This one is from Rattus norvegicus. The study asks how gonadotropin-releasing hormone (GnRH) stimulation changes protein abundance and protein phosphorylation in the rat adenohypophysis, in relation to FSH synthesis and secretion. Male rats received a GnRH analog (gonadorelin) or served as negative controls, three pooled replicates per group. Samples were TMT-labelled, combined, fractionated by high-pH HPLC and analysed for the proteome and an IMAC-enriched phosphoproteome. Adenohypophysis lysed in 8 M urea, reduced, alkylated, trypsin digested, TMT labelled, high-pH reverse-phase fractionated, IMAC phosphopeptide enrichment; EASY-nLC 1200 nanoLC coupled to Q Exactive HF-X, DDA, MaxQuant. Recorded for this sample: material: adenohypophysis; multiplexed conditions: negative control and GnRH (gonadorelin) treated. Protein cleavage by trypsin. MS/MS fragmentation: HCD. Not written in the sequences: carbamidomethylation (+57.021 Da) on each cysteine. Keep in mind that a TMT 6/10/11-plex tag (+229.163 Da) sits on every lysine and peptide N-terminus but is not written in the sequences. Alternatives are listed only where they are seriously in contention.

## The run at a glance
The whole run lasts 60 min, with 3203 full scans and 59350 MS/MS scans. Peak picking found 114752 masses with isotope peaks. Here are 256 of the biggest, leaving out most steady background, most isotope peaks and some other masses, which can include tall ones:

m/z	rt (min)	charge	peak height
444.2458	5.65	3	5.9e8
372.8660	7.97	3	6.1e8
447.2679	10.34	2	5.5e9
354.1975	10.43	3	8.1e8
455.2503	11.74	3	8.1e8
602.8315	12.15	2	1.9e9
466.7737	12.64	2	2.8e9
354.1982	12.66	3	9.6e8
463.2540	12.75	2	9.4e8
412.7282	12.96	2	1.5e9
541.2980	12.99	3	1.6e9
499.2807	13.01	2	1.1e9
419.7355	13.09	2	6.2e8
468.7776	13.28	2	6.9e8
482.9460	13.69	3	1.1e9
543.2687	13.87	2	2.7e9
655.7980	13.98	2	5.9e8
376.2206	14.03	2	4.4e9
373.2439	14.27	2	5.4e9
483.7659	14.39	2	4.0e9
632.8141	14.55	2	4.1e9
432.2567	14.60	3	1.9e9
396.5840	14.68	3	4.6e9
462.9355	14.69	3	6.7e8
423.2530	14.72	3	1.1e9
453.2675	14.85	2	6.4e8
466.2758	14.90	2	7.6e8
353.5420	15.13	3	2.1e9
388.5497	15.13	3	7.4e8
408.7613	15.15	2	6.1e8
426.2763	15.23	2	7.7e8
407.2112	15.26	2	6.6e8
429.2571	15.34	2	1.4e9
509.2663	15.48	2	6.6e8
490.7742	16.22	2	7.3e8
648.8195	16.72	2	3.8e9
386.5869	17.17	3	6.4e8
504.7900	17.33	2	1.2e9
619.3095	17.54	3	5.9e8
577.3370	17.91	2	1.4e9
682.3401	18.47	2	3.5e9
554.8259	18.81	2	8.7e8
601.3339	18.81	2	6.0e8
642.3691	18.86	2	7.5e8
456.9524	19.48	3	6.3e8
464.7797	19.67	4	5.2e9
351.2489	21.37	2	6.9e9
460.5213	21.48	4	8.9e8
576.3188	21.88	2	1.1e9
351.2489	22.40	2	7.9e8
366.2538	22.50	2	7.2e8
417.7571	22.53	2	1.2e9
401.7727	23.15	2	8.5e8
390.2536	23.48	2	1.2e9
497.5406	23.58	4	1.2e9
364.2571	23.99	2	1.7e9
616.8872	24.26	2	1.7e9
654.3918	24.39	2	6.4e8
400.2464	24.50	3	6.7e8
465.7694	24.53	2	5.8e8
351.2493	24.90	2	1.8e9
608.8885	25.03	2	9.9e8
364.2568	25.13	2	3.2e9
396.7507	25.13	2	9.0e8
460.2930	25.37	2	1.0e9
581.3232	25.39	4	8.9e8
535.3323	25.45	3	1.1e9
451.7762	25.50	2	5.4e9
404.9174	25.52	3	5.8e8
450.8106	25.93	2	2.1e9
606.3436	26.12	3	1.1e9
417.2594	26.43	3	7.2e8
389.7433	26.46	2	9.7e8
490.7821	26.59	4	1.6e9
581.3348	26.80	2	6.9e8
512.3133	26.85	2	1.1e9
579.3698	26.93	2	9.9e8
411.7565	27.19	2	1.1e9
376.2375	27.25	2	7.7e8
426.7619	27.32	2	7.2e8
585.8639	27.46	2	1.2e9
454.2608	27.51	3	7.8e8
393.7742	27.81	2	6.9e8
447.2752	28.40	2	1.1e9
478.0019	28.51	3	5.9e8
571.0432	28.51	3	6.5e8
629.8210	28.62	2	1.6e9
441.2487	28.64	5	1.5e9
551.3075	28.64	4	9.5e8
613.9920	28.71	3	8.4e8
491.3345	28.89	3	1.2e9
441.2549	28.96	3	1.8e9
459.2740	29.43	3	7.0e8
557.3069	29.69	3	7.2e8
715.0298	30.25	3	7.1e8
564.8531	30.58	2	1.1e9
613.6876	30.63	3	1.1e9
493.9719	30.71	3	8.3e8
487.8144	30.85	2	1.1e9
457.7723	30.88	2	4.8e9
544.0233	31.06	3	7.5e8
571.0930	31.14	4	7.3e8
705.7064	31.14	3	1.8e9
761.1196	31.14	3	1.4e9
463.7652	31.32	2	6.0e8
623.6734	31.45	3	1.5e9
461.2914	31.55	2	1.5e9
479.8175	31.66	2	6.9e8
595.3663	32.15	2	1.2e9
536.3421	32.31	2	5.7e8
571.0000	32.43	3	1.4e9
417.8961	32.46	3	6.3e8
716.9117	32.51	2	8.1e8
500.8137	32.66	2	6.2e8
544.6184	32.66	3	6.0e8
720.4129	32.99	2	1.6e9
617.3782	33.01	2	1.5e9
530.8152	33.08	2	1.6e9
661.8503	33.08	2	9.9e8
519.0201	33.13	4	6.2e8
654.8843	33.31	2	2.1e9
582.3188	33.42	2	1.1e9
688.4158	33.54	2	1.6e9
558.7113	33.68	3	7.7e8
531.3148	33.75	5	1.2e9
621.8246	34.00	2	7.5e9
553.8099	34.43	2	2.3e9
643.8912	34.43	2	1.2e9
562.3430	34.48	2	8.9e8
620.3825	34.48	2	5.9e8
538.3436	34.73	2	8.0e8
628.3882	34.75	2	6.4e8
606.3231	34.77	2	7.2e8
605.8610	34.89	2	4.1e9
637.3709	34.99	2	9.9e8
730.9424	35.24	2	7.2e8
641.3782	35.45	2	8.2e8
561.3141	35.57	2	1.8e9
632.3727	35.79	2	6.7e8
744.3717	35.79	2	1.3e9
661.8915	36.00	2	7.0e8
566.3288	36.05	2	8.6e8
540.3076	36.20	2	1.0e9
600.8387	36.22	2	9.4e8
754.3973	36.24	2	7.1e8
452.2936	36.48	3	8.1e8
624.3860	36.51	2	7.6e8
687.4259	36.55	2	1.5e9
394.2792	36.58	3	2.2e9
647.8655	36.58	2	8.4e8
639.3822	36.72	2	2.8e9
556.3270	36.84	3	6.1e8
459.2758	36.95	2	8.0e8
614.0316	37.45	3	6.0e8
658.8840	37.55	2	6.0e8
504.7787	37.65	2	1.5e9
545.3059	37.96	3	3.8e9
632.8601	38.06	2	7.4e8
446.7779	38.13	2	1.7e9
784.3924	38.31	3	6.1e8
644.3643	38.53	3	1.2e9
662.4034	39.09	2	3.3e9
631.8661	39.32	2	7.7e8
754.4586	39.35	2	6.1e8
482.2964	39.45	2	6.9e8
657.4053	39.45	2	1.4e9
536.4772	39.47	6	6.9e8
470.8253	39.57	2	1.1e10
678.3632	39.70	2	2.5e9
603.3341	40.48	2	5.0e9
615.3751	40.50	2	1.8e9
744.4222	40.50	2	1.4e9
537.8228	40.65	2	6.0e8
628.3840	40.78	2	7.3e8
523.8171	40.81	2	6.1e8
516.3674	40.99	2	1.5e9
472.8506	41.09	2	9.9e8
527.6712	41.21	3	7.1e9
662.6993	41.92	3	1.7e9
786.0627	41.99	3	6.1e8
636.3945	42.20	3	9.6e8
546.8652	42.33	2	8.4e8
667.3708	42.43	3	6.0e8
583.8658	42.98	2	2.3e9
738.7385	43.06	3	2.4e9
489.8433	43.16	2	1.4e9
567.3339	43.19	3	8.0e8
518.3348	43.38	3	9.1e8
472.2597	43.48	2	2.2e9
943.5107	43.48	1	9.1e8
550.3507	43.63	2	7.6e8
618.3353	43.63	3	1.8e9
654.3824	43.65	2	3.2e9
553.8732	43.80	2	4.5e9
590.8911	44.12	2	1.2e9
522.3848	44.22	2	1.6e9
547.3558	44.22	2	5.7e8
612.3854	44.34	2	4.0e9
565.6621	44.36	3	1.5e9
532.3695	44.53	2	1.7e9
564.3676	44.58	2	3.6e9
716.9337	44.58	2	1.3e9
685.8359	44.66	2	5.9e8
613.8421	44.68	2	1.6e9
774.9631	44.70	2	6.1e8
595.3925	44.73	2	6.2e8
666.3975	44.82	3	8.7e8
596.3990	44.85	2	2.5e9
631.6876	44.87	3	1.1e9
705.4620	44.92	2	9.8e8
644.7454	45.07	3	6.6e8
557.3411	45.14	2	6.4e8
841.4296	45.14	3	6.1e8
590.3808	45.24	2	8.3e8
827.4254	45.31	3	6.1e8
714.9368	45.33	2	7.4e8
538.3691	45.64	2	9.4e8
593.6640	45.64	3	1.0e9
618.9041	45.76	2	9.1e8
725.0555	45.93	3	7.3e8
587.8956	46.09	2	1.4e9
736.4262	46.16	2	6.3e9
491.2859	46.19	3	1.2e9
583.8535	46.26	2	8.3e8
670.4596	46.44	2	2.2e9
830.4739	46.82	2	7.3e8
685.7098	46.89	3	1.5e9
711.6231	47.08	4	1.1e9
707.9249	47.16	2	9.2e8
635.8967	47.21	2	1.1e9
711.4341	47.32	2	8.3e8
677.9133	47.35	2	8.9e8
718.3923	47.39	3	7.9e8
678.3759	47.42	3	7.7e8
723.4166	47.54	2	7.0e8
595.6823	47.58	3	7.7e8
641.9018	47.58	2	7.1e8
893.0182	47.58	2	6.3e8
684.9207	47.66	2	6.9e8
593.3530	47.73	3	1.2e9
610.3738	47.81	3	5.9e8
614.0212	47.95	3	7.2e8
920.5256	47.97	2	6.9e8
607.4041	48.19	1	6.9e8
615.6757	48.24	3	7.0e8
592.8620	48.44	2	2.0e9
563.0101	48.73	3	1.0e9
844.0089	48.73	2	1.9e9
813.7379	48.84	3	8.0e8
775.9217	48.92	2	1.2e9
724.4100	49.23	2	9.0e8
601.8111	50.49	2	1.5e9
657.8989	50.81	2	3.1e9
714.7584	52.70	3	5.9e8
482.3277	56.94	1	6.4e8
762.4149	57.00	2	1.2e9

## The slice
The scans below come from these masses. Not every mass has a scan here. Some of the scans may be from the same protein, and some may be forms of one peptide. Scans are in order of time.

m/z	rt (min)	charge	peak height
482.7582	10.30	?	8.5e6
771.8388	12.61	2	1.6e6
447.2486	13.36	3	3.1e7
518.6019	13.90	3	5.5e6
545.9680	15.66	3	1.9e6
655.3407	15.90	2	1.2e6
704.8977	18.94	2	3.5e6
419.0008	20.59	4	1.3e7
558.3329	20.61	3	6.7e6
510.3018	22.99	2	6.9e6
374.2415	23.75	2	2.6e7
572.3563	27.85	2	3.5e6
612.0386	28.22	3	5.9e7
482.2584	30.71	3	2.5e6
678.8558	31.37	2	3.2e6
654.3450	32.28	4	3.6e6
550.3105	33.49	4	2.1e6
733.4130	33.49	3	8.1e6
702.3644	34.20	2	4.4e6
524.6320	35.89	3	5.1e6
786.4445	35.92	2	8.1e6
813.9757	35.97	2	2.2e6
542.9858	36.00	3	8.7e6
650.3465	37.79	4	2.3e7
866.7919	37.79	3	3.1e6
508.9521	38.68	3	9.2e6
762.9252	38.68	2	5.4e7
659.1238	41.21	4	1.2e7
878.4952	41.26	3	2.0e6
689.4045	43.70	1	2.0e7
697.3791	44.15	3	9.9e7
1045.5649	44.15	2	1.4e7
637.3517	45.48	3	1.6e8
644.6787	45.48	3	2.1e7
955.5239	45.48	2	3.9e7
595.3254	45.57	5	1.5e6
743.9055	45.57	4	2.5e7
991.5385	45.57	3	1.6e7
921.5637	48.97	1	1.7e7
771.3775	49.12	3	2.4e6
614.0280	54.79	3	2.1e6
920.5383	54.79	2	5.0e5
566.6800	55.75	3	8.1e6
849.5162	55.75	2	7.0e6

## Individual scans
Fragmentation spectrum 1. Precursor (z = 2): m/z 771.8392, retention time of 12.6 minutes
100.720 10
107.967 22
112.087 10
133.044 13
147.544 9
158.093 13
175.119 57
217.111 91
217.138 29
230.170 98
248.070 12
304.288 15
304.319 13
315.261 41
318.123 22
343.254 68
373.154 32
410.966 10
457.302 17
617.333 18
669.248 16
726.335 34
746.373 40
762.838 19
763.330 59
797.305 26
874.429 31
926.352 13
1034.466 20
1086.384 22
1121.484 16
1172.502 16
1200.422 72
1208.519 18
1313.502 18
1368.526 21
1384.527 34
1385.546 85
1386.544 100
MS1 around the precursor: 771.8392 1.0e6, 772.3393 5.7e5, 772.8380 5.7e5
Leading candidate: INCEQCSSCR
Match confidence: 99%
From: CXXC-type zinc finger protein 5 (Cxxc5, Q5XIQ3)
Matched peaks: [(175.119, "y1"), (669.248, "y5"), (797.305, "y6"), (926.352, "y7"), (1086.384, "y8"), (1200.422, "y9"), (343.254, "b1"), (457.302, "b2"), (617.333, "b3"), (746.373, "b4"), (874.429, "b5"), (1034.466, "b6"), (1121.484, "b7"), (1208.519, "b8"), (158.093, "y1-NH3"), (318.123, "y2-NH3"), (315.261, "a1"), (762.838, "prec-H2O^2"), (763.330, "prec-NH3^2"), (248.070, "int. CS"), (112.087, "immonium R-NH3"), (133.044, "immonium C(cam)"), (230.170, "whole tag")]

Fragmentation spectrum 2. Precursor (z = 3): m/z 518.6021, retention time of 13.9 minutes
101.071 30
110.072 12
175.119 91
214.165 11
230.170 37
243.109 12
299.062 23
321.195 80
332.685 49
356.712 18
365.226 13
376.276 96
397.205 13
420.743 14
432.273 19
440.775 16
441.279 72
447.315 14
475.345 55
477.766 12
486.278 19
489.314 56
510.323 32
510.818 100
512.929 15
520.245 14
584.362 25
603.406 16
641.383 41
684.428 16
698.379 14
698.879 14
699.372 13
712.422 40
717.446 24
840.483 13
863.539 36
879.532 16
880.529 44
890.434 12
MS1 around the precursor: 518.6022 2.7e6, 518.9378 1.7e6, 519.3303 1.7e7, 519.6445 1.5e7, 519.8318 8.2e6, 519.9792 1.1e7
Leading candidate: RYDELQNSSGR
Match confidence: 90%
From: FRY microtubule binding protein (Fry, A0A096MKB4)
Matched peaks: [(175.119, "y1"), (520.245, "y5"), (890.434, "y8"), (332.685, "b3^2"), (397.205, "b4^2"), (512.929, "prec-NH3^3"), (101.071, "immonium Q"), (230.170, "whole tag")]

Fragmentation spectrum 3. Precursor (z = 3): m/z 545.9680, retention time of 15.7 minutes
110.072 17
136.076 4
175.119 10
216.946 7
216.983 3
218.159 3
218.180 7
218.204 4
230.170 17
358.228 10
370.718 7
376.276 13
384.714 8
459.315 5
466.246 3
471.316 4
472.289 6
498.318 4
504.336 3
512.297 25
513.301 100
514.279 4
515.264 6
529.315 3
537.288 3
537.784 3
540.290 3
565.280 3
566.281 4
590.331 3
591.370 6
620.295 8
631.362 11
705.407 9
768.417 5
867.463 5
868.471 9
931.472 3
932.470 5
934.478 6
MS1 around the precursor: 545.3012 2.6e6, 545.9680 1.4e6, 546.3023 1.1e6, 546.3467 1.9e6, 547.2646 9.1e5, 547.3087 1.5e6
Leading candidate: LSGGSHYNSQK
Match confidence: 99%
From: Family with sequence similarity 76, member A (Fam76a, D3ZEU8)
Matched peaks: [(376.276, "y1"), (504.336, "y2"), (591.370, "y3"), (705.407, "y4"), (868.471, "y5"), (631.362, "b5"), (768.417, "b6"), (384.714, "b6^2"), (931.472, "b7"), (466.246, "b7^2"), (537.784, "y7-H2O^2"), (459.315, "a3"), (540.290, "prec-NH3^3"), (110.072, "immonium H"), (136.076, "immonium Y"), (230.170, "whole tag")]

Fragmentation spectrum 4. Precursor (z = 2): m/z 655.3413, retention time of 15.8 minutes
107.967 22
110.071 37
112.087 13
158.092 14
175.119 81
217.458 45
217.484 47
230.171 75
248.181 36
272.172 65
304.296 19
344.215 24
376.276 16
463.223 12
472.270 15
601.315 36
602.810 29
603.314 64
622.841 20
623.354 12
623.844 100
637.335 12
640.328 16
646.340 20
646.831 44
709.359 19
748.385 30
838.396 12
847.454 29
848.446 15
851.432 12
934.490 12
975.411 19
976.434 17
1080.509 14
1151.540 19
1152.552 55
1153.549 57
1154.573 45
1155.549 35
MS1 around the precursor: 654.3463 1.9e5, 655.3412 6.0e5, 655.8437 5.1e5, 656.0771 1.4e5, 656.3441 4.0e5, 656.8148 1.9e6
Leading candidate: NQEFVSNSR
Match confidence: 99%
From: Glutamine and serine rich 1 (Qser1, D3ZMD6)
Matched peaks: [(175.119, "y1"), (463.223, "y4"), (709.359, "y6"), (838.396, "y7"), (344.215, "b1"), (472.270, "b2"), (601.315, "b3"), (748.385, "b4"), (847.454, "b5"), (934.490, "b6"), (158.092, "y1-NH3"), (646.340, "prec-H2O^2"), (646.831, "prec-NH3^2"), (112.087, "immonium R-NH3"), (230.171, "whole tag")]

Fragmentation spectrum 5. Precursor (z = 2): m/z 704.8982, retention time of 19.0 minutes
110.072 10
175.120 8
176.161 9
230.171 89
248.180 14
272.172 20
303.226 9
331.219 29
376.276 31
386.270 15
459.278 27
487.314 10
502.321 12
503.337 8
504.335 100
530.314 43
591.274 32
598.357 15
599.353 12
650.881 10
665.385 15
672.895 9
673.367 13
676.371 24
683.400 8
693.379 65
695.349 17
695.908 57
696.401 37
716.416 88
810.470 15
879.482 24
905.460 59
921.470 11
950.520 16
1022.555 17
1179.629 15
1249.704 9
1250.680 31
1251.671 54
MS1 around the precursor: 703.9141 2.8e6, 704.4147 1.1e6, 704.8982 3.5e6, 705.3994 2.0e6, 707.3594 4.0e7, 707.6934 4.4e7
Leading candidate: TQAYPDQK
Match confidence: 99%
From: Phosphoglucomutase-1 (Pgm1, P38652)
Matched peaks: [(376.276, "y1"), (504.335, "y2"), (716.416, "y4"), (879.482, "y5"), (950.520, "y6"), (331.219, "b1"), (459.278, "b2"), (530.314, "b3"), (693.379, "b4"), (905.460, "b6"), (487.314, "y2-NH3"), (303.226, "a1"), (502.321, "a3"), (665.385, "a4"), (230.171, "whole tag")]

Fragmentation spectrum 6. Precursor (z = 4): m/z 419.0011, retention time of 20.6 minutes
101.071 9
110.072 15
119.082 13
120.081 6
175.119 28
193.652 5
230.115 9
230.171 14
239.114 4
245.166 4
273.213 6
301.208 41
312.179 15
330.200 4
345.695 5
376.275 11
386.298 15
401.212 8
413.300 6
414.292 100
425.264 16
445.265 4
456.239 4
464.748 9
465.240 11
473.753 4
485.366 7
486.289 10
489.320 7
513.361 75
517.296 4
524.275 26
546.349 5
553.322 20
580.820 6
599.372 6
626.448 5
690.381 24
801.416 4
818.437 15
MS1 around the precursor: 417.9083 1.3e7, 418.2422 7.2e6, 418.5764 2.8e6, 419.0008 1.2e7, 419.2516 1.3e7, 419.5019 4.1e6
Leading candidate: AIVITQQHQIHR
Match confidence: 99%
From: Nuclear receptor coactivator 5 (Ncoa5, A0A8I6AHM9)
Matched peaks: [(175.119, "y1"), (312.179, "y2"), (425.264, "y3"), (553.322, "y4"), (690.381, "y5"), (345.695, "y5^2"), (818.437, "y6"), (473.753, "y7^2"), (524.275, "y8^2"), (580.820, "y9^2"), (301.208, "b1"), (414.292, "b2"), (513.361, "b3"), (626.448, "b4"), (801.416, "y6-NH3"), (401.212, "y6-NH3^2"), (465.240, "y7-NH3^2"), (273.213, "a1"), (386.298, "a2"), (485.366, "a3"), (230.115, "int. TQ"), (101.071, "immonium Q"), (110.072, "immonium H"), (230.171, "whole tag")]

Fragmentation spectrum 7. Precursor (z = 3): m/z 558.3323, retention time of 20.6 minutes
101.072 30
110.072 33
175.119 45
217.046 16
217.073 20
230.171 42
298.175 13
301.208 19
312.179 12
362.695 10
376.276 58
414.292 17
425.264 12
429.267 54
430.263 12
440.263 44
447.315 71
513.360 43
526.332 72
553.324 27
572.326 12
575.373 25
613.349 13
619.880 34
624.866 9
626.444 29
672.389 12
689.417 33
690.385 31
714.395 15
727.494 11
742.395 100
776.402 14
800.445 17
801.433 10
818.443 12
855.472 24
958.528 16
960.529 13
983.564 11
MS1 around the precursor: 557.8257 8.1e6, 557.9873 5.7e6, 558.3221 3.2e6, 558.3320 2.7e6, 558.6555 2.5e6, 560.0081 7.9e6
Same neutral mass as scan 6, in a different charge state and at about the same time. Shared peaks include that scan's b3, b4, y1, y2, y3, y4, y5 and y6.
Leading candidate: AIVITQQHQIHR
Match confidence: 99%
From: Nuclear receptor coactivator 5 (Ncoa5, A0A8I6AHM9)
Matched peaks: [(175.119, "y1"), (312.179, "y2"), (425.264, "y3"), (553.324, "y4"), (690.385, "y5"), (818.443, "y6"), (301.208, "b1"), (414.292, "b2"), (513.360, "b3"), (626.444, "b4"), (727.494, "b5"), (624.866, "b9^2"), (101.072, "immonium Q"), (110.072, "immonium H"), (230.171, "whole tag")]

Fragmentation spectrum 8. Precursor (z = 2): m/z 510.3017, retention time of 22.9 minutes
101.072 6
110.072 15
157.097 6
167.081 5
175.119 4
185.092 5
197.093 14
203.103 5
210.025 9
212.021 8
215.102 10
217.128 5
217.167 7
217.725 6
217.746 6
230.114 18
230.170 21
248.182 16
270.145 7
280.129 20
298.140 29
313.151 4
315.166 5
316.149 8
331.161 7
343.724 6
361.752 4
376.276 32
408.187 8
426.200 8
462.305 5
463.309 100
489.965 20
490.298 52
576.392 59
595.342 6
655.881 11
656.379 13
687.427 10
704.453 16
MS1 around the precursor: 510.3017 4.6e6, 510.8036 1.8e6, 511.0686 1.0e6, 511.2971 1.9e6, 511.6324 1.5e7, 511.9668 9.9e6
Leading candidate: no peptide assigned

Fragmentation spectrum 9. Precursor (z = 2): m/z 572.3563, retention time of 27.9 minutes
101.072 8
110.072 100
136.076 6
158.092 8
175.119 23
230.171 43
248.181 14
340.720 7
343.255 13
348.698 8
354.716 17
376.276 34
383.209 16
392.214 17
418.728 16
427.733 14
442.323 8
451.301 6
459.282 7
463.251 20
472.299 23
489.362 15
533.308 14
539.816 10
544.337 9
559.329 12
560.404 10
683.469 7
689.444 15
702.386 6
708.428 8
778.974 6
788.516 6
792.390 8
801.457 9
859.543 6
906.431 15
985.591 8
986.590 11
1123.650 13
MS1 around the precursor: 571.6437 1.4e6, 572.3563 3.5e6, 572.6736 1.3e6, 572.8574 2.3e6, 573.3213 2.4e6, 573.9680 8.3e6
Leading candidate: LVIQTQGR
Match confidence: 90%
From: FRY microtubule binding protein (Fry, A0A096MKB4)
Matched peaks: [(175.119, "y1"), (702.386, "y6"), (801.457, "y7"), (343.255, "b1"), (442.323, "b2"), (683.469, "b4"), (158.092, "y1-NH3"), (101.072, "immonium Q"), (230.171, "whole tag")]

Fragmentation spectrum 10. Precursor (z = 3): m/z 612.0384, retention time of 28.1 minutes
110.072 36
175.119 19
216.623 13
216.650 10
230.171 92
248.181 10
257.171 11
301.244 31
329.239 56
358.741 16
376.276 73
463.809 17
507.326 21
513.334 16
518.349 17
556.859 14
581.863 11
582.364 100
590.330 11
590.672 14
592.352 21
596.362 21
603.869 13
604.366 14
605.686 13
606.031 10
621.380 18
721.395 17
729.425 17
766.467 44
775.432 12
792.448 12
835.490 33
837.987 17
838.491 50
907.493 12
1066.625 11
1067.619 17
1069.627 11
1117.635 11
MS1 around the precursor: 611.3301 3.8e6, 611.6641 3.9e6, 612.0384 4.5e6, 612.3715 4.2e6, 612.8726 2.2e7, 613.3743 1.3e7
Leading candidate: EKPLSVETDK at M+1
Match confidence: 99%
From: Ro60, Y RNA binding protein (Ro60, A0ABK0LK12)
Matched peaks: [(376.276, "y1"), (592.352, "y3"), (721.395, "y4"), (907.493, "y6"), (1117.635, "y8"), (358.741, "b2^2"), (463.809, "b4^2"), (507.326, "b5^2"), (556.859, "b6^2"), (621.380, "b7^2"), (729.425, "b9^2"), (606.031, "prec-NH3^3"), (230.171, "whole tag")]

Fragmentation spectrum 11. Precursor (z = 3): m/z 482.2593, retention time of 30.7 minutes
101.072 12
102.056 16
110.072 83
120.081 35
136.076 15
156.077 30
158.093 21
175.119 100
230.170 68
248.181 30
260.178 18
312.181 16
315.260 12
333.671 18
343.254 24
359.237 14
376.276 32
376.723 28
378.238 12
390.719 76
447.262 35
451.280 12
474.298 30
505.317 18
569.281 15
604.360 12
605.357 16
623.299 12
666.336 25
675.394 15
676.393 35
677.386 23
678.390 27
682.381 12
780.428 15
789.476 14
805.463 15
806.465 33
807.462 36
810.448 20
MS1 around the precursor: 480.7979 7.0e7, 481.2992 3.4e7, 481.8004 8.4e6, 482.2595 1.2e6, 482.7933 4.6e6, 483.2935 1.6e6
Leading candidate: IMFGTPQEHR
Match confidence: 99%
From: Nuclear receptor coactivator 5 (Ncoa5, A0A8I6AHM9)
Matched peaks: [(175.119, "y1"), (312.181, "y2"), (569.281, "y4"), (666.336, "y5"), (333.671, "y5^2"), (343.254, "b1"), (474.298, "b2"), (678.390, "b4"), (158.093, "y1-NH3"), (315.260, "a1"), (101.072, "immonium Q"), (102.056, "immonium E"), (110.072, "immonium H"), (120.081, "immonium F"), (230.170, "whole tag")]

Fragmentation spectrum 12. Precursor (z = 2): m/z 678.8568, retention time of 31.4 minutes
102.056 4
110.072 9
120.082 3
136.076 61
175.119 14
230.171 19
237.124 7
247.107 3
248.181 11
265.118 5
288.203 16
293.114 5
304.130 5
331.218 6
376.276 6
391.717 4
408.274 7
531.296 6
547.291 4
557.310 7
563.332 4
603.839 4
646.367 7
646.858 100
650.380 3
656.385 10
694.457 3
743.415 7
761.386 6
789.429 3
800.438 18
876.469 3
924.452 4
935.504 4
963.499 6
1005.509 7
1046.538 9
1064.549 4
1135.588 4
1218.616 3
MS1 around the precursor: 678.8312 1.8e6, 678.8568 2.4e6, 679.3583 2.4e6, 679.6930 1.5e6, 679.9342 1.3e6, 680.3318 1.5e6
Leading candidate: M[+15.9949]AESLYEIR
Match confidence: 90%
From: Transmembrane 9 superfamily member 1 (Tm9sf1, Q66HF2)
Matched peaks: [(175.119, "y1"), (288.203, "y2"), (876.469, "b6-CH4SO"), (1005.509, "b7-CH4SO"), (646.858, "prec-CH4SO^2"), (102.056, "immonium E"), (136.076, "immonium Y"), (230.171, "whole tag")]

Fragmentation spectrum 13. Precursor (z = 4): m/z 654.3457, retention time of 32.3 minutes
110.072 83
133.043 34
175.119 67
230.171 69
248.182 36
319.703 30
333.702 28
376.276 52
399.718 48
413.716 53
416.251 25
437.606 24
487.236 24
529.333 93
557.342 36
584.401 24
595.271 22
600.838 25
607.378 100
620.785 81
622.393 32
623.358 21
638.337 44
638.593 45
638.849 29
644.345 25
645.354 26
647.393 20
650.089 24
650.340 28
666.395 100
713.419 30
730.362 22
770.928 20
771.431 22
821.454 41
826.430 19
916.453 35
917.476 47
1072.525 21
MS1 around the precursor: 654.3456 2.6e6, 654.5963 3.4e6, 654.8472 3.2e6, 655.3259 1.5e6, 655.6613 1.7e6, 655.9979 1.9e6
Leading candidate: WLHCM[+15.9949]TDDPPTTKPLTAR
Match confidence: 99%
From: NADH dehydrogenase [ubiquinone] 1 alpha subcomplex subunit 12 (Ndufa12, F1LXA0)
Matched peaks: [(175.119, "y1"), (557.342, "y5"), (607.378, "y9^2"), (437.606, "y10^3"), (713.419, "y11^2"), (770.928, "y12^2"), (821.454, "y13^2"), (416.251, "b1"), (529.333, "b2"), (666.395, "b3"), (333.702, "b3^2"), (826.430, "b4"), (413.716, "b4^2"), (487.236, "b5^2"), (595.271, "b7^2"), (647.393, "y10-NH3^2"), (650.089, "prec-NH3^4"), (110.072, "immonium H"), (133.043, "immonium C(cam)"), (230.171, "whole tag"), (650.340, "prec-NH3^4 13C"), (771.431, "y12^2 13C")]

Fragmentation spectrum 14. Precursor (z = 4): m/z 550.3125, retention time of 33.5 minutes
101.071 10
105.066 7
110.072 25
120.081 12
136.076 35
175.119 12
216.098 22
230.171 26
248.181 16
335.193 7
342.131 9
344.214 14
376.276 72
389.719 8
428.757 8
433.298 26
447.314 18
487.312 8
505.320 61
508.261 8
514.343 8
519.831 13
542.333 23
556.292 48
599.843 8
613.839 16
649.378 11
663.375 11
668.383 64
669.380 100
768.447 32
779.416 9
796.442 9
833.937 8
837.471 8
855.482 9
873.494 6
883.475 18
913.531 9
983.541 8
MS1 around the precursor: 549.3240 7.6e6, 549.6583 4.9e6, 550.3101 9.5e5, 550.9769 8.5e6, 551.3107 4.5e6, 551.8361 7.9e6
Leading candidate: NDIRPLSNSVPEDVGK
Match confidence: 90%
From: Small glutamine-rich tetratricopeptide repeat-containing protein beta (Sgtb, Q80W98)
Matched peaks: [(376.276, "y1"), (433.298, "y2"), (873.494, "y6"), (344.214, "b1"), (613.839, "b9^2"), (663.375, "b10^2"), (833.937, "b13^2"), (883.475, "b14^2"), (855.482, "y6-H2O"), (342.131, "int. PED"), (230.171, "whole tag")]

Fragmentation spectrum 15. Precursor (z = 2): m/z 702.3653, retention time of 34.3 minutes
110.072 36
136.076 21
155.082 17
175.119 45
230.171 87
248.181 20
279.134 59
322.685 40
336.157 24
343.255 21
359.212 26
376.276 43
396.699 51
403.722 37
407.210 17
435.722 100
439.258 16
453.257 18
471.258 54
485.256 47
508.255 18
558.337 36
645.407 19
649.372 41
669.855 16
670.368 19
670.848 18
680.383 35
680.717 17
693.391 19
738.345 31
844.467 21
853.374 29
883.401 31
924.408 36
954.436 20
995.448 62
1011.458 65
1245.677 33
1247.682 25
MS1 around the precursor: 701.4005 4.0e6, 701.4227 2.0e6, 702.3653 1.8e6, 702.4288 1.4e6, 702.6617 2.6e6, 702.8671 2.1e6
Leading candidate: IDAM[+15.9949]HGVVGPY
Match confidence: 98%
From: Phosphoglucomutase-1 (Pgm1, P38652)
Matched peaks: [(279.134, "y2"), (336.157, "y3"), (343.255, "b1"), (407.210, "b5^2"), (435.722, "b6^2"), (485.256, "b7^2"), (670.368, "prec-CH4SO^2"), (110.072, "immonium H"), (136.076, "immonium Y"), (230.171, "whole tag")]

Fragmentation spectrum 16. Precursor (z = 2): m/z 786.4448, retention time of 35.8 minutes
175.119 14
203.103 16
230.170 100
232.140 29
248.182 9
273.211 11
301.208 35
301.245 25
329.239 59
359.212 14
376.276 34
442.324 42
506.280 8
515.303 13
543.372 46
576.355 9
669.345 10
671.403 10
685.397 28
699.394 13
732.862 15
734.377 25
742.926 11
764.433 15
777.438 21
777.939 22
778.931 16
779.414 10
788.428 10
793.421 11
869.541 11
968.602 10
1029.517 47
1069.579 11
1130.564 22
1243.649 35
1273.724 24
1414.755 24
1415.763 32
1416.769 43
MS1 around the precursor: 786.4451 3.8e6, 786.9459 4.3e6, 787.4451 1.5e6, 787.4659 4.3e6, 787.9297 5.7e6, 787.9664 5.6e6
Leading candidate: VLTPTQVMNRPS
Match confidence: 99%
From: Phosphatidylethanolamine-binding protein 1 (Pebp1, P31044)
Matched peaks: [(203.103, "y2"), (1029.517, "y9"), (1130.564, "y10"), (1243.649, "y11"), (329.239, "b1"), (442.324, "b2"), (543.372, "b3"), (968.602, "b7"), (685.397, "b10^2"), (301.245, "a1"), (777.438, "prec-H2O^2"), (230.170, "whole tag"), (777.939, "prec-H2O^2 13C")]

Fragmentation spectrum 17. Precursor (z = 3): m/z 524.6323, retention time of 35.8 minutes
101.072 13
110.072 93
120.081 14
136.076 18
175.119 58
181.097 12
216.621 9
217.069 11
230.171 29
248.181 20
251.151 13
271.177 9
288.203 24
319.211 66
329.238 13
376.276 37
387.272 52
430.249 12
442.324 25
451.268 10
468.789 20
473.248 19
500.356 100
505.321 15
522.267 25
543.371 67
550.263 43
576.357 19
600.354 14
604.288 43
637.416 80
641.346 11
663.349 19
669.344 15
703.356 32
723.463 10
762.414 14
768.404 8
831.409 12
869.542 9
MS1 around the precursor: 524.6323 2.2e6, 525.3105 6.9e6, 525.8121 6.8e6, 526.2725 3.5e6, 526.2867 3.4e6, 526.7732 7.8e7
Same neutral mass as scan 16, at another charge and at about the same time. The peaks in common include that scan's b1, b2 and b3.
Leading candidate: VLTPTQVMNRPS
Match confidence: 99%
From: Phosphatidylethanolamine-binding protein 1 (Pebp1, P31044)
Matched peaks: [(473.248, "y4"), (604.288, "y5"), (703.356, "y6"), (831.409, "y7"), (329.238, "b1"), (442.324, "b2"), (543.371, "b3"), (723.463, "b5-H2O"), (101.072, "immonium Q"), (230.171, "whole tag")]

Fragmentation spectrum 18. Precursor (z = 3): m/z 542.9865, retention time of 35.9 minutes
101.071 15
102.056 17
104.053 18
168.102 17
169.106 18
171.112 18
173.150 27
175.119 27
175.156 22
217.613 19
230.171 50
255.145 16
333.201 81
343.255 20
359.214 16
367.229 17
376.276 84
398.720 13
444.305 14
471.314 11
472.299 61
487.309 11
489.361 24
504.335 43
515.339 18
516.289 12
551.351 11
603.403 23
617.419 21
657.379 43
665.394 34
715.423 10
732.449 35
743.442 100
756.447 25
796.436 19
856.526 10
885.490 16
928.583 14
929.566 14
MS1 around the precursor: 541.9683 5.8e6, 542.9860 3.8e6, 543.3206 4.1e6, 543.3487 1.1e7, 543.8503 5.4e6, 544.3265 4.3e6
Leading candidate: HIANMVENLK
Match confidence: 99%
From: E3 ubiquitin-protein ligase TRIM21 (Trim21, D4ACF2)
Matched peaks: [(376.276, "y1"), (489.361, "y2"), (603.403, "y3"), (732.449, "y4"), (367.229, "b1"), (551.351, "b3"), (665.394, "b4"), (333.201, "b4^2"), (796.436, "b5"), (398.720, "b5^2"), (715.423, "y4-NH3"), (102.056, "immonium E"), (104.053, "immonium M"), (230.171, "whole tag")]

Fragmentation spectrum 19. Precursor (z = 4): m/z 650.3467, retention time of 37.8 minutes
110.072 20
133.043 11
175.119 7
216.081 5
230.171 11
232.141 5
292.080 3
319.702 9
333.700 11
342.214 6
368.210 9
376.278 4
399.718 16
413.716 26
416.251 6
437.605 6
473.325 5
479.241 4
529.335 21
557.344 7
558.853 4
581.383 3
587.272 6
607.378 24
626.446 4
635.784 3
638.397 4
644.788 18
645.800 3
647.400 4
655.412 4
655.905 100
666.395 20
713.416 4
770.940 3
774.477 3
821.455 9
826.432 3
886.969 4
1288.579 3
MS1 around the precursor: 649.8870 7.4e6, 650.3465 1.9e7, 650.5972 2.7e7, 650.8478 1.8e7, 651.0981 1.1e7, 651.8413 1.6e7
Relative to scan 13, this peptide measures about 16.00 Da lighter. Recurring here: scan 13's b4^2, y1, y5, y9^2, y10^3, y11^2, y12^2 and y13^2. Moved by the same mass, divided by the ion's charge: that scan's b5^2 to 479.241, b7^2 to 587.272.
Leading candidate: WLHCMTDDPPTTKPLTAR
Match confidence: 99%
From: NADH dehydrogenase [ubiquinone] 1 alpha subcomplex subunit 12 (Ndufa12, F1LXA0)
Matched peaks: [(175.119, "y1"), (557.344, "y5"), (558.853, "y8^2"), (607.378, "y9^2"), (655.905, "y10^2"), (437.605, "y10^3"), (713.416, "y11^2"), (770.940, "y12^2"), (821.455, "y13^2"), (886.969, "y14^2"), (416.251, "b1"), (529.335, "b2"), (666.395, "b3"), (333.700, "b3^2"), (826.432, "b4"), (413.716, "b4^2"), (479.241, "b5^2"), (587.272, "b7^2"), (1288.579, "b8"), (644.788, "b8^2"), (635.784, "b8-H2O^2"), (638.397, "a3"), (292.080, "int. CM"), (110.072, "immonium H"), (133.043, "immonium C(cam)"), (230.171, "whole tag")]

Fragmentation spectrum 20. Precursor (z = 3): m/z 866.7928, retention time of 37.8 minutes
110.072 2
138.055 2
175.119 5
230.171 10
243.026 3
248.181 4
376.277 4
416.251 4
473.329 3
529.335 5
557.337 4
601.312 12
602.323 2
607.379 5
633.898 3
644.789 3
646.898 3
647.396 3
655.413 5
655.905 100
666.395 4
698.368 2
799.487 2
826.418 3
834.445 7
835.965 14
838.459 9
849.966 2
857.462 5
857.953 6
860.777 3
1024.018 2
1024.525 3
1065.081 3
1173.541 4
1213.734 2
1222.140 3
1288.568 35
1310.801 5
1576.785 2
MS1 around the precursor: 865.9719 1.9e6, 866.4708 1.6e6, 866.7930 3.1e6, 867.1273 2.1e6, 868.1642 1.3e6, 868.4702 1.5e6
The same neutral mass as scan 19, in a different charge state and at about the same time. Shared peaks include that scan's b3, b4, b8, b8^2, y1, y5, y9^2 and y10^2.
Leading candidate: WLHCMTDDPPTTKPLTAR
Match confidence: 99%
From: NADH dehydrogenase [ubiquinone] 1 alpha subcomplex subunit 12 (Ndufa12, F1LXA0)
Matched peaks: [(175.119, "y1"), (557.337, "y5"), (607.379, "y9^2"), (1310.801, "y10"), (655.905, "y10^2"), (416.251, "b1"), (529.335, "b2"), (666.395, "b3"), (826.418, "b4"), (1173.541, "b7"), (1288.568, "b8"), (644.789, "b8^2"), (646.898, "y10-H2O^2"), (647.396, "y10-NH3^2"), (110.072, "immonium H"), (230.171, "whole tag")]

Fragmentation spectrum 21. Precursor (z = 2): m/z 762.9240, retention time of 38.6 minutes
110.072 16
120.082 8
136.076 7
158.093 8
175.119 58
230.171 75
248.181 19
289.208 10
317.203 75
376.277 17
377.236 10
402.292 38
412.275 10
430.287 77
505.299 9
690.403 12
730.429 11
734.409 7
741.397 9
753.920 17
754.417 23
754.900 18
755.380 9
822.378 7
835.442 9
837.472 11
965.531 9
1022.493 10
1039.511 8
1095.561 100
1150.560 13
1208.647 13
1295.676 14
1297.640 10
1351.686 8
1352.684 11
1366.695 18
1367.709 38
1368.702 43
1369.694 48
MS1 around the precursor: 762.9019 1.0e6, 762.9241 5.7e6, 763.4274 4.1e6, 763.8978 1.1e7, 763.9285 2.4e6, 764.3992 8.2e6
Leading candidate: SIPYFQQTGVR
Match confidence: 99%
From: Phosphoglucomutase-1 (Pgm1, P38652)
Matched peaks: [(175.119, "y1"), (835.442, "y7"), (1095.561, "y9"), (1208.647, "y10"), (317.203, "b1"), (430.287, "b2"), (690.403, "b4"), (837.472, "b5"), (965.531, "b6"), (158.093, "y1-NH3"), (412.275, "b2-H2O"), (289.208, "a1"), (402.292, "a2"), (753.920, "prec-H2O^2"), (754.417, "prec-NH3^2"), (120.082, "immonium F"), (136.076, "immonium Y"), (230.171, "whole tag")]

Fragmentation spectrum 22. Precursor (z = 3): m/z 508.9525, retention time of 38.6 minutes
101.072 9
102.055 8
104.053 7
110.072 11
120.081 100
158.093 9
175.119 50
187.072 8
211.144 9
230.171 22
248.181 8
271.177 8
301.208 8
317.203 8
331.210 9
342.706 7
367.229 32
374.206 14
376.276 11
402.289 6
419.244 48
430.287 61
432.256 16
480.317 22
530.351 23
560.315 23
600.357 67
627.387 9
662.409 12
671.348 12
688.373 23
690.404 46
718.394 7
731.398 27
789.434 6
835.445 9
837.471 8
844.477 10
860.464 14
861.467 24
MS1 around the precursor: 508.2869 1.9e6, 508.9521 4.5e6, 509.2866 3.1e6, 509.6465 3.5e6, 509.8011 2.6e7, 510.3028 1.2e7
The same neutral mass as scan 21, at another charge and at about the same time. Recurring here: scan 21's b1, b2, b4, b5, y1 and y7.
Leading candidate: SIPYFQQTGVR
Match confidence: 99%
From: Phosphoglucomutase-1 (Pgm1, P38652)
Matched peaks: [(175.119, "y1"), (331.210, "y3"), (432.256, "y4"), (560.315, "y5"), (688.373, "y6"), (835.445, "y7"), (317.203, "b1"), (430.287, "b2"), (690.404, "b4"), (837.471, "b5"), (158.093, "y1-NH3"), (671.348, "y6-NH3"), (402.289, "a2"), (662.409, "a4"), (211.144, "int. IP"), (374.206, "int. IPY"), (101.072, "immonium Q"), (120.081, "immonium F"), (230.171, "whole tag")]

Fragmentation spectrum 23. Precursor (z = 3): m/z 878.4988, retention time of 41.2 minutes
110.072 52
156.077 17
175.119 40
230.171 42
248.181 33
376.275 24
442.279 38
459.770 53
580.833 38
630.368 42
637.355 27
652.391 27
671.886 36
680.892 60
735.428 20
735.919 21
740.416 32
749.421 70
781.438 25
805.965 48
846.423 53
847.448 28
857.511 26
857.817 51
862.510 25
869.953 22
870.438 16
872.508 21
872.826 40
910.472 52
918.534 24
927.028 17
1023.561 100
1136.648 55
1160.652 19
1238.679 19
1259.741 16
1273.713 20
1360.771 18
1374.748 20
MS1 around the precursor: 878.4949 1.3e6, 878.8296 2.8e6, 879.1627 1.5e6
Leading candidate: TKDDLEVTHLIEEHQLVR
Match confidence: 99%
From: Ro60, Y RNA binding protein (Ro60, A0ABK0LK12)
Matched peaks: [(175.119, "y1"), (652.391, "y5"), (781.438, "y6"), (910.472, "y7"), (1023.561, "y8"), (1136.648, "y9"), (1273.713, "y10"), (637.355, "y10^2"), (1374.748, "y11"), (918.534, "b4"), (459.770, "b4^2"), (1160.652, "b6"), (580.833, "b6^2"), (1259.741, "b7"), (630.368, "b7^2"), (1360.771, "b8"), (680.892, "b8^2"), (749.421, "b9^2"), (805.965, "b10^2"), (862.510, "b11^2"), (927.028, "b12^2"), (671.886, "b8-H2O^2"), (740.416, "b9-H2O^2"), (872.826, "prec-NH3^3"), (110.072, "immonium H"), (230.171, "whole tag")]

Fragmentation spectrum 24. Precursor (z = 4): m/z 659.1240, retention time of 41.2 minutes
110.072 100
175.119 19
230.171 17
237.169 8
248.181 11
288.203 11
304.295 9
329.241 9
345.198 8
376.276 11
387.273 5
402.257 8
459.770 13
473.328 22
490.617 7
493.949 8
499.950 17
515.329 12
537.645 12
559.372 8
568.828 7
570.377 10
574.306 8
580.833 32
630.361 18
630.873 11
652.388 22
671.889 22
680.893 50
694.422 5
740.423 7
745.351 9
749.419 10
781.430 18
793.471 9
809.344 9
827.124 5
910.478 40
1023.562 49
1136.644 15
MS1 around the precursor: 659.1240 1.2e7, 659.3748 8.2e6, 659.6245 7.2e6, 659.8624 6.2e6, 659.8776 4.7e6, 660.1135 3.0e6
The same neutral mass as scan 23, at another charge and at about the same time. Recurring here: that scan's b8^2, b9^2, y1, y5, y6, y7, y8 and y9.
Leading candidate: TKDDLEVTHLIEEHQLVR
Match confidence: 99%
From: Ro60, Y RNA binding protein (Ro60, A0ABK0LK12)
Matched peaks: [(175.119, "y1"), (387.273, "y3"), (515.329, "y4"), (652.388, "y5"), (781.430, "y6"), (910.478, "y7"), (1023.562, "y8"), (1136.644, "y9"), (568.828, "y9^2"), (402.257, "b3^2"), (459.770, "b4^2"), (580.833, "b6^2"), (630.361, "b7^2"), (680.893, "b8^2"), (749.419, "b9^2"), (499.950, "b9^3"), (537.645, "b10^3"), (671.889, "b8-H2O^2"), (740.423, "b9-H2O^2"), (110.072, "immonium H"), (230.171, "whole tag")]

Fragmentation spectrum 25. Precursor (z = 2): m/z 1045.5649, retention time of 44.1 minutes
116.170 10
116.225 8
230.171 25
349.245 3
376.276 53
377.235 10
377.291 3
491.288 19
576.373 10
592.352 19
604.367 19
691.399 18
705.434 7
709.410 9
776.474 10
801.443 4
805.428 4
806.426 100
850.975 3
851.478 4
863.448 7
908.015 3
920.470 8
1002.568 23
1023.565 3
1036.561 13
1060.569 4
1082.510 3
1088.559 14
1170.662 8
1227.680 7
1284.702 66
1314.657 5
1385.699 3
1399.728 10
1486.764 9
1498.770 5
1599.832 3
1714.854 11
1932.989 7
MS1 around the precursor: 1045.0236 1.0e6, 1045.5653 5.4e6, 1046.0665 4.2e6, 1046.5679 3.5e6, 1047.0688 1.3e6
Leading candidate: FNISN[+0.9840]GGPAPEAITDK
Match confidence: 99%
From: Phosphoglucomutase-1 (Pgm1, P38652)
Matched peaks: [(376.276, "y1"), (592.352, "y3"), (705.434, "y4"), (776.474, "y5"), (1002.568, "y7"), (1170.662, "y9"), (1227.680, "y10"), (1284.702, "y11"), (1399.728, "y12"), (1486.764, "y13"), (377.235, "b1"), (491.288, "b2"), (604.367, "b3"), (691.399, "b4"), (806.426, "b5"), (863.448, "b6"), (920.470, "b7"), (1088.559, "b9"), (1314.657, "b11"), (1385.699, "b12"), (1498.770, "b13"), (1599.832, "b14"), (1714.854, "b15"), (349.245, "a1"), (576.373, "a3"), (1060.569, "a9"), (1036.561, "prec-H2O^2"), (230.171, "whole tag")]

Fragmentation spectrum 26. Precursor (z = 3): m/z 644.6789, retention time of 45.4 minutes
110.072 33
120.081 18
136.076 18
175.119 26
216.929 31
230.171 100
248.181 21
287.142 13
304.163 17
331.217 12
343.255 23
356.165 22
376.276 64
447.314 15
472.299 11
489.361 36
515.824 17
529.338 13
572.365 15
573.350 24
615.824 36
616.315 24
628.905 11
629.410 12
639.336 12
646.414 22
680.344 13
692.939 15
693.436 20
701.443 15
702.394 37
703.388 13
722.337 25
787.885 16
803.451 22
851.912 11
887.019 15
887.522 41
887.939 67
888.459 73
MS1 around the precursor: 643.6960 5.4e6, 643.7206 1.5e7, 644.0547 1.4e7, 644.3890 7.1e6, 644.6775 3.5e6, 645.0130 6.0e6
Leading candidate: TIEEYAICPDLK plus a sodium ion in place of a proton (+21.982 Da), site not determined
Match confidence: 40%
From: Phosphoglucomutase-1 (Pgm1, P38652), if the peptide is right
Matched peaks: [(376.276, "y1"), (489.361, "y2"), (615.824, "y8^2"), (680.344, "y9^2"), (331.217, "b1"), (573.350, "b3"), (702.394, "b4"), (136.076, "immonium Y"), (230.171, "whole tag")]

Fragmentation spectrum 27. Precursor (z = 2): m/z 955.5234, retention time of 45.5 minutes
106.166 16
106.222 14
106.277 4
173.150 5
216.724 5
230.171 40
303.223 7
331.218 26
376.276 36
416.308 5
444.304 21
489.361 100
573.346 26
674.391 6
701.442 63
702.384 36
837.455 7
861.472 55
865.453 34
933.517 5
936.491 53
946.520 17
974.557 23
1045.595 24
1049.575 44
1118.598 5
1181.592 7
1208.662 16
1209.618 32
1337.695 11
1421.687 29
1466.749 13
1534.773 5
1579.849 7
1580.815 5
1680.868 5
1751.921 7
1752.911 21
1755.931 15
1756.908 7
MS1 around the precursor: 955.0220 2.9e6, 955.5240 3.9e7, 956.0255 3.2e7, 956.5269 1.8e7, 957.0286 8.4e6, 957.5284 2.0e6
Leading candidate: TIEEYAICPDLK
Match confidence: 99%
From: Phosphoglucomutase-1 (Pgm1, P38652)
Matched peaks: [(376.276, "y1"), (489.361, "y2"), (701.442, "y4"), (861.472, "y5"), (974.557, "y6"), (1045.595, "y7"), (1208.662, "y8"), (1337.695, "y9"), (1466.749, "y10"), (331.218, "b1"), (444.304, "b2"), (573.346, "b3"), (702.384, "b4"), (865.453, "b5"), (936.491, "b6"), (1049.575, "b7"), (1421.687, "b10"), (1534.773, "b11"), (303.223, "a1"), (416.308, "a2"), (674.391, "a4"), (837.455, "a5"), (946.520, "prec-H2O^2"), (230.171, "whole tag")]

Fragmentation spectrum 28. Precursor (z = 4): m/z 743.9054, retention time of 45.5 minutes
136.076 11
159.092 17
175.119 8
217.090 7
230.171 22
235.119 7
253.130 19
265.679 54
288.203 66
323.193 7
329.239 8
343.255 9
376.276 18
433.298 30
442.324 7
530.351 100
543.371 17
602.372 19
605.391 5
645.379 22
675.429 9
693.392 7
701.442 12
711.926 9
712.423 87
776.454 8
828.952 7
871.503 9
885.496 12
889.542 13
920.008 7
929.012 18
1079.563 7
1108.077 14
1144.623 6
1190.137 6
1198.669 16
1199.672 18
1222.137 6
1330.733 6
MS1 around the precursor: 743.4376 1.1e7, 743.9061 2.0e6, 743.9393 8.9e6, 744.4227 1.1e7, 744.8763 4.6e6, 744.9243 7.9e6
Against scan 17, the neutral mass is about 1400.72 Da heavier. The peaks in common include that scan's b1, b2 and b3.
Leading candidate: VLTPTQVM[+15.9949]NRPSSISWDGLDPGK
Match confidence: 99%
From: Phosphatidylethanolamine-binding protein 1 (Pebp1, P31044)
Matched peaks: [(376.276, "y1"), (433.298, "y2"), (530.351, "y3"), (265.679, "y3^2"), (645.379, "y4"), (323.193, "y4^2"), (329.239, "b1"), (442.324, "b2"), (543.371, "b3"), (693.392, "b10^2"), (828.952, "b13^2"), (885.496, "b14^2"), (929.012, "b15^2"), (1079.563, "b17^2"), (1108.077, "b18^2"), (1222.137, "b20^2"), (920.008, "b15-H2O^2"), (159.092, "immonium W"), (230.171, "whole tag")]

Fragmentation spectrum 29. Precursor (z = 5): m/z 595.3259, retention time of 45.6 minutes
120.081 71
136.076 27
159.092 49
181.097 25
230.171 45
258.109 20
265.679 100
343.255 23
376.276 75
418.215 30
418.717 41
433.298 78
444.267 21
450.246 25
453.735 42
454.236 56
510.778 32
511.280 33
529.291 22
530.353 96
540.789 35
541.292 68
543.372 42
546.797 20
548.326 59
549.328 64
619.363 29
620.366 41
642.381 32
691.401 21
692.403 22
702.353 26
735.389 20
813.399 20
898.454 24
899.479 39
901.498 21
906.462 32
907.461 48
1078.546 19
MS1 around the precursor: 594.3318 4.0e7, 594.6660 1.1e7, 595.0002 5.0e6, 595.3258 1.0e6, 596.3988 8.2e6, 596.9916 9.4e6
Same neutral mass as scan 28, in a different charge state and at about the same time. Shared peaks include scan 28's b3, y1, y2, y3 and y3^2.
Leading candidate: VLTPTQVM[+15.9949]NRPSSISWDGLDPGK
Match confidence: 60%
From: Phosphatidylethanolamine-binding protein 1 (Pebp1, P31044), if the peptide is right
Matched peaks: [(376.276, "y1"), (433.298, "y2"), (530.353, "y3"), (265.679, "y3^2"), (543.372, "b3"), (159.092, "immonium W"), (230.171, "whole tag")]

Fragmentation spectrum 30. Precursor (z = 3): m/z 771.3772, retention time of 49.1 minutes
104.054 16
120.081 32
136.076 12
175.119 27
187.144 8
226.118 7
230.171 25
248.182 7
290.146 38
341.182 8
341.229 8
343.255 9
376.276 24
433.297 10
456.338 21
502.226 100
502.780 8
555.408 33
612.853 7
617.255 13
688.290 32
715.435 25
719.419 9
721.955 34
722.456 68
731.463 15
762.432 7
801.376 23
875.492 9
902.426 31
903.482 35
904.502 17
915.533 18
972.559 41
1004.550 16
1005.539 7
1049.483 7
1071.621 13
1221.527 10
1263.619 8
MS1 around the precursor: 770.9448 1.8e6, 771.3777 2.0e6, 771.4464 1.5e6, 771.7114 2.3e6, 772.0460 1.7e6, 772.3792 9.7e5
Leading candidate: LLVCGMTSN[+0.9840]GFTIADPDDR
Match confidence: 95%
From: Ro60, Y RNA binding protein (Ro60, A0ABK0LK12)
Matched peaks: [(175.119, "y1"), (290.146, "y2"), (502.226, "y4"), (617.255, "y5"), (688.290, "y6"), (801.376, "y7"), (902.426, "y8"), (1049.483, "y9"), (1221.527, "y11"), (343.255, "b1"), (456.338, "b2"), (555.408, "b3"), (715.435, "b4"), (1004.550, "b7"), (1263.619, "b10"), (104.054, "immonium M"), (120.081, "immonium F"), (230.171, "whole tag")]

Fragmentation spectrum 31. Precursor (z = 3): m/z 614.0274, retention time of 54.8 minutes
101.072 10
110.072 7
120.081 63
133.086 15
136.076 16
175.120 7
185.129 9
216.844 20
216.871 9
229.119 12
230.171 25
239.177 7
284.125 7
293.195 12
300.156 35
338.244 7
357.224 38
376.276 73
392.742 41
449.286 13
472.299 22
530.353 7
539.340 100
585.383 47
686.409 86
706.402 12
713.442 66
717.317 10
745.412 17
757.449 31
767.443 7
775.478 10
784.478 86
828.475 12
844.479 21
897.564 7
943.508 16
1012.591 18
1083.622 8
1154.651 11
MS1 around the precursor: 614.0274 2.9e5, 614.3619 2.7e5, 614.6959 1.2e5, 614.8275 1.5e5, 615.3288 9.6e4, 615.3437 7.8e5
Leading candidate: EILQALDAAFYK
Match confidence: 99%
From: Ro60, Y RNA binding protein (Ro60, A0ABK0LK12)
Matched peaks: [(376.276, "y1"), (539.340, "y2"), (686.409, "y3"), (757.449, "y4"), (943.508, "y6"), (472.299, "b2"), (585.383, "b3"), (713.442, "b4"), (784.478, "b5"), (897.564, "b6"), (1012.591, "b7"), (1083.622, "b8"), (185.129, "int. AL"), (229.119, "int. LD"), (300.156, "int. ALD"), (101.072, "immonium Q"), (120.081, "immonium F"), (136.076, "immonium Y"), (230.171, "whole tag")]

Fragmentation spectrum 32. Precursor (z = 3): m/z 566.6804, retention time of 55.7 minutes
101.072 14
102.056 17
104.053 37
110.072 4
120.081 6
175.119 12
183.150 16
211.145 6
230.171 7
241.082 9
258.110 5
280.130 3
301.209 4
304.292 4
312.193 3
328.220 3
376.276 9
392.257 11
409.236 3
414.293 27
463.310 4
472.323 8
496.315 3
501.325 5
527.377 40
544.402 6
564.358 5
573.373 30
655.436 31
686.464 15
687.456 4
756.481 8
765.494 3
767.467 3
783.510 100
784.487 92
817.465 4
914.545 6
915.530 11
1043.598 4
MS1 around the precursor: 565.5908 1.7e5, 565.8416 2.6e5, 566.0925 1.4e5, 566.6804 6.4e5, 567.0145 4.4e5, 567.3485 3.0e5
Leading candidate: ALLQEMPLTALLR
Match confidence: 99%
From: Ro60, Y RNA binding protein (Ro60, A0ABK0LK12)
Matched peaks: [(175.119, "y1"), (472.323, "y4"), (573.373, "y5"), (686.464, "y6"), (783.510, "y7"), (392.257, "y7^2"), (914.545, "y8"), (1043.598, "y9"), (301.209, "b1"), (414.293, "b2"), (527.377, "b3"), (655.436, "b4"), (784.487, "b5"), (915.530, "b6"), (765.494, "y7-H2O"), (756.481, "a5"), (183.150, "int. PL-CO"), (211.145, "int. PL"), (258.110, "int. QE"), (312.193, "int. PLT"), (496.315, "int. PLTAL"), (101.072, "immonium Q"), (102.056, "immonium E"), (104.053, "immonium M"), (230.171, "whole tag")]

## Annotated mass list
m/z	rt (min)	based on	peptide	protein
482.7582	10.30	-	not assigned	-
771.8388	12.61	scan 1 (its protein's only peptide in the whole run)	INCEQCSSCR	Cxxc5 (rests on one peptide)
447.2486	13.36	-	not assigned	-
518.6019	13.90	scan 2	RYDELQNSSGR	Fry
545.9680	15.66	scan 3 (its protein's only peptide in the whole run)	LSGGSHYNSQK	Fam76a (rests on one peptide)
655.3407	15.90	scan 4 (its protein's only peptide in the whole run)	NQEFVSNSR	Qser1 (rests on one peptide)
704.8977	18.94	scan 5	TQAYPDQK	Pgm1
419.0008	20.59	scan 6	AIVITQQHQIHR	Ncoa5
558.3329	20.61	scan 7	AIVITQQHQIHR	Ncoa5
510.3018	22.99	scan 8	not assigned	-
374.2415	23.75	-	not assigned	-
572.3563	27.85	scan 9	LVIQTQGR	Fry
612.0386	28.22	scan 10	EKPLSVETDK at M+1	Ro60
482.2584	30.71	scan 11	IMFGTPQEHR	Ncoa5
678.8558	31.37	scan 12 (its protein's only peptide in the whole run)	M[+15.9949]AESLYEIR	Tm9sf1 (rests on one peptide)
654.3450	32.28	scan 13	WLHCM[+15.9949]TDDPPTTKPLTAR	Ndufa12
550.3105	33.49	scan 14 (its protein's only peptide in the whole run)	NDIRPLSNSVPEDVGK	Sgtb (rests on one peptide)
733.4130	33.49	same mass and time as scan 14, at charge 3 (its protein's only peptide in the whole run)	NDIRPLSNSVPEDVGK	Sgtb (rests on one peptide)
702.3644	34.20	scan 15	IDAM[+15.9949]HGVVGPY	Pgm1
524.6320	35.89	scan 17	VLTPTQVMNRPS	Pebp1
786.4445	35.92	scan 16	VLTPTQVMNRPS	Pebp1
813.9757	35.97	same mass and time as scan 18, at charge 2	HIANMVENLK	Trim21
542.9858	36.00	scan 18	HIANMVENLK	Trim21
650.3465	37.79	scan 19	WLHCMTDDPPTTKPLTAR	Ndufa12
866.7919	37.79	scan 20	WLHCMTDDPPTTKPLTAR	Ndufa12
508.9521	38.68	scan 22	SIPYFQQTGVR	Pgm1
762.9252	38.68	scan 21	SIPYFQQTGVR	Pgm1
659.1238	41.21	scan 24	TKDDLEVTHLIEEHQLVR	Ro60
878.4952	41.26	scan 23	TKDDLEVTHLIEEHQLVR	Ro60
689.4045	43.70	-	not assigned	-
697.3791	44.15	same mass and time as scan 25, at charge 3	FNISN[+0.9840]GGPAPEAITDK	Pgm1
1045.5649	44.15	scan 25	FNISN[+0.9840]GGPAPEAITDK	Pgm1
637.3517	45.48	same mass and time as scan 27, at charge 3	TIEEYAICPDLK	Pgm1
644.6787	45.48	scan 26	TIEEYAICPDLK and a sodium ion in place of a proton (+21.982 Da), position not fixed by the fragments (only a guess)	Pgm1, if the peptide is right
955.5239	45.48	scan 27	TIEEYAICPDLK	Pgm1
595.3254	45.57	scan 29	VLTPTQVM[+15.9949]NRPSSISWDGLDPGK (uncertain)	Pebp1, if the peptide is right
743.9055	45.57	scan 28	VLTPTQVM[+15.9949]NRPSSISWDGLDPGK	Pebp1
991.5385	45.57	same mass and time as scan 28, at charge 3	VLTPTQVM[+15.9949]NRPSSISWDGLDPGK	Pebp1
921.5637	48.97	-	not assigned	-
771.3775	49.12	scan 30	LLVCGMTSN[+0.9840]GFTIADPDDR	Ro60
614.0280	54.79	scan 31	EILQALDAAFYK	Ro60
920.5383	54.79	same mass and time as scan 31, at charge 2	EILQALDAAFYK	Ro60
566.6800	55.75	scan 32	ALLQEMPLTALLR	Ro60
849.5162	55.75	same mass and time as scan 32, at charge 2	ALLQEMPLTALLR	Ro60

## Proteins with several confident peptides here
- Scans 2 and 9: 2 peptides of FRY microtubule binding protein (Fry, A0A096MKB4). These scans cover residues 743-750 and 2387-2397 of its 3056 residues.
- Scans 5, 15, 21, 22, 25 and 27: 5 peptides of Phosphoglucomutase-1 (Pgm1, P38652). These scans cover residues 9-16, 131-146, 153-164, 222-232 and 319-329 of its 562 residues. Scan 26 may belong here too.
- Scans 6, 7 and 11: 2 peptides of Nuclear receptor coactivator 5 (Ncoa5, A0A8I6AHM9). These scans cover residues 260-271 and 277-286 of its 586 residues.
- Scans 10, 23, 24, 30, 31 and 32: 5 peptides of Ro60, Y RNA binding protein (Ro60, A0ABK0LK12). These scans cover residues 236-245, 259-276, 292-304, 369-380 and 517-535 of its 559 residues.
- Scans 16, 17 and 28: 2 peptides of Phosphatidylethanolamine-binding protein 1 (Pebp1, P31044). These scans cover residues 40-62 of its 187 residues. Scan 29 may belong here too.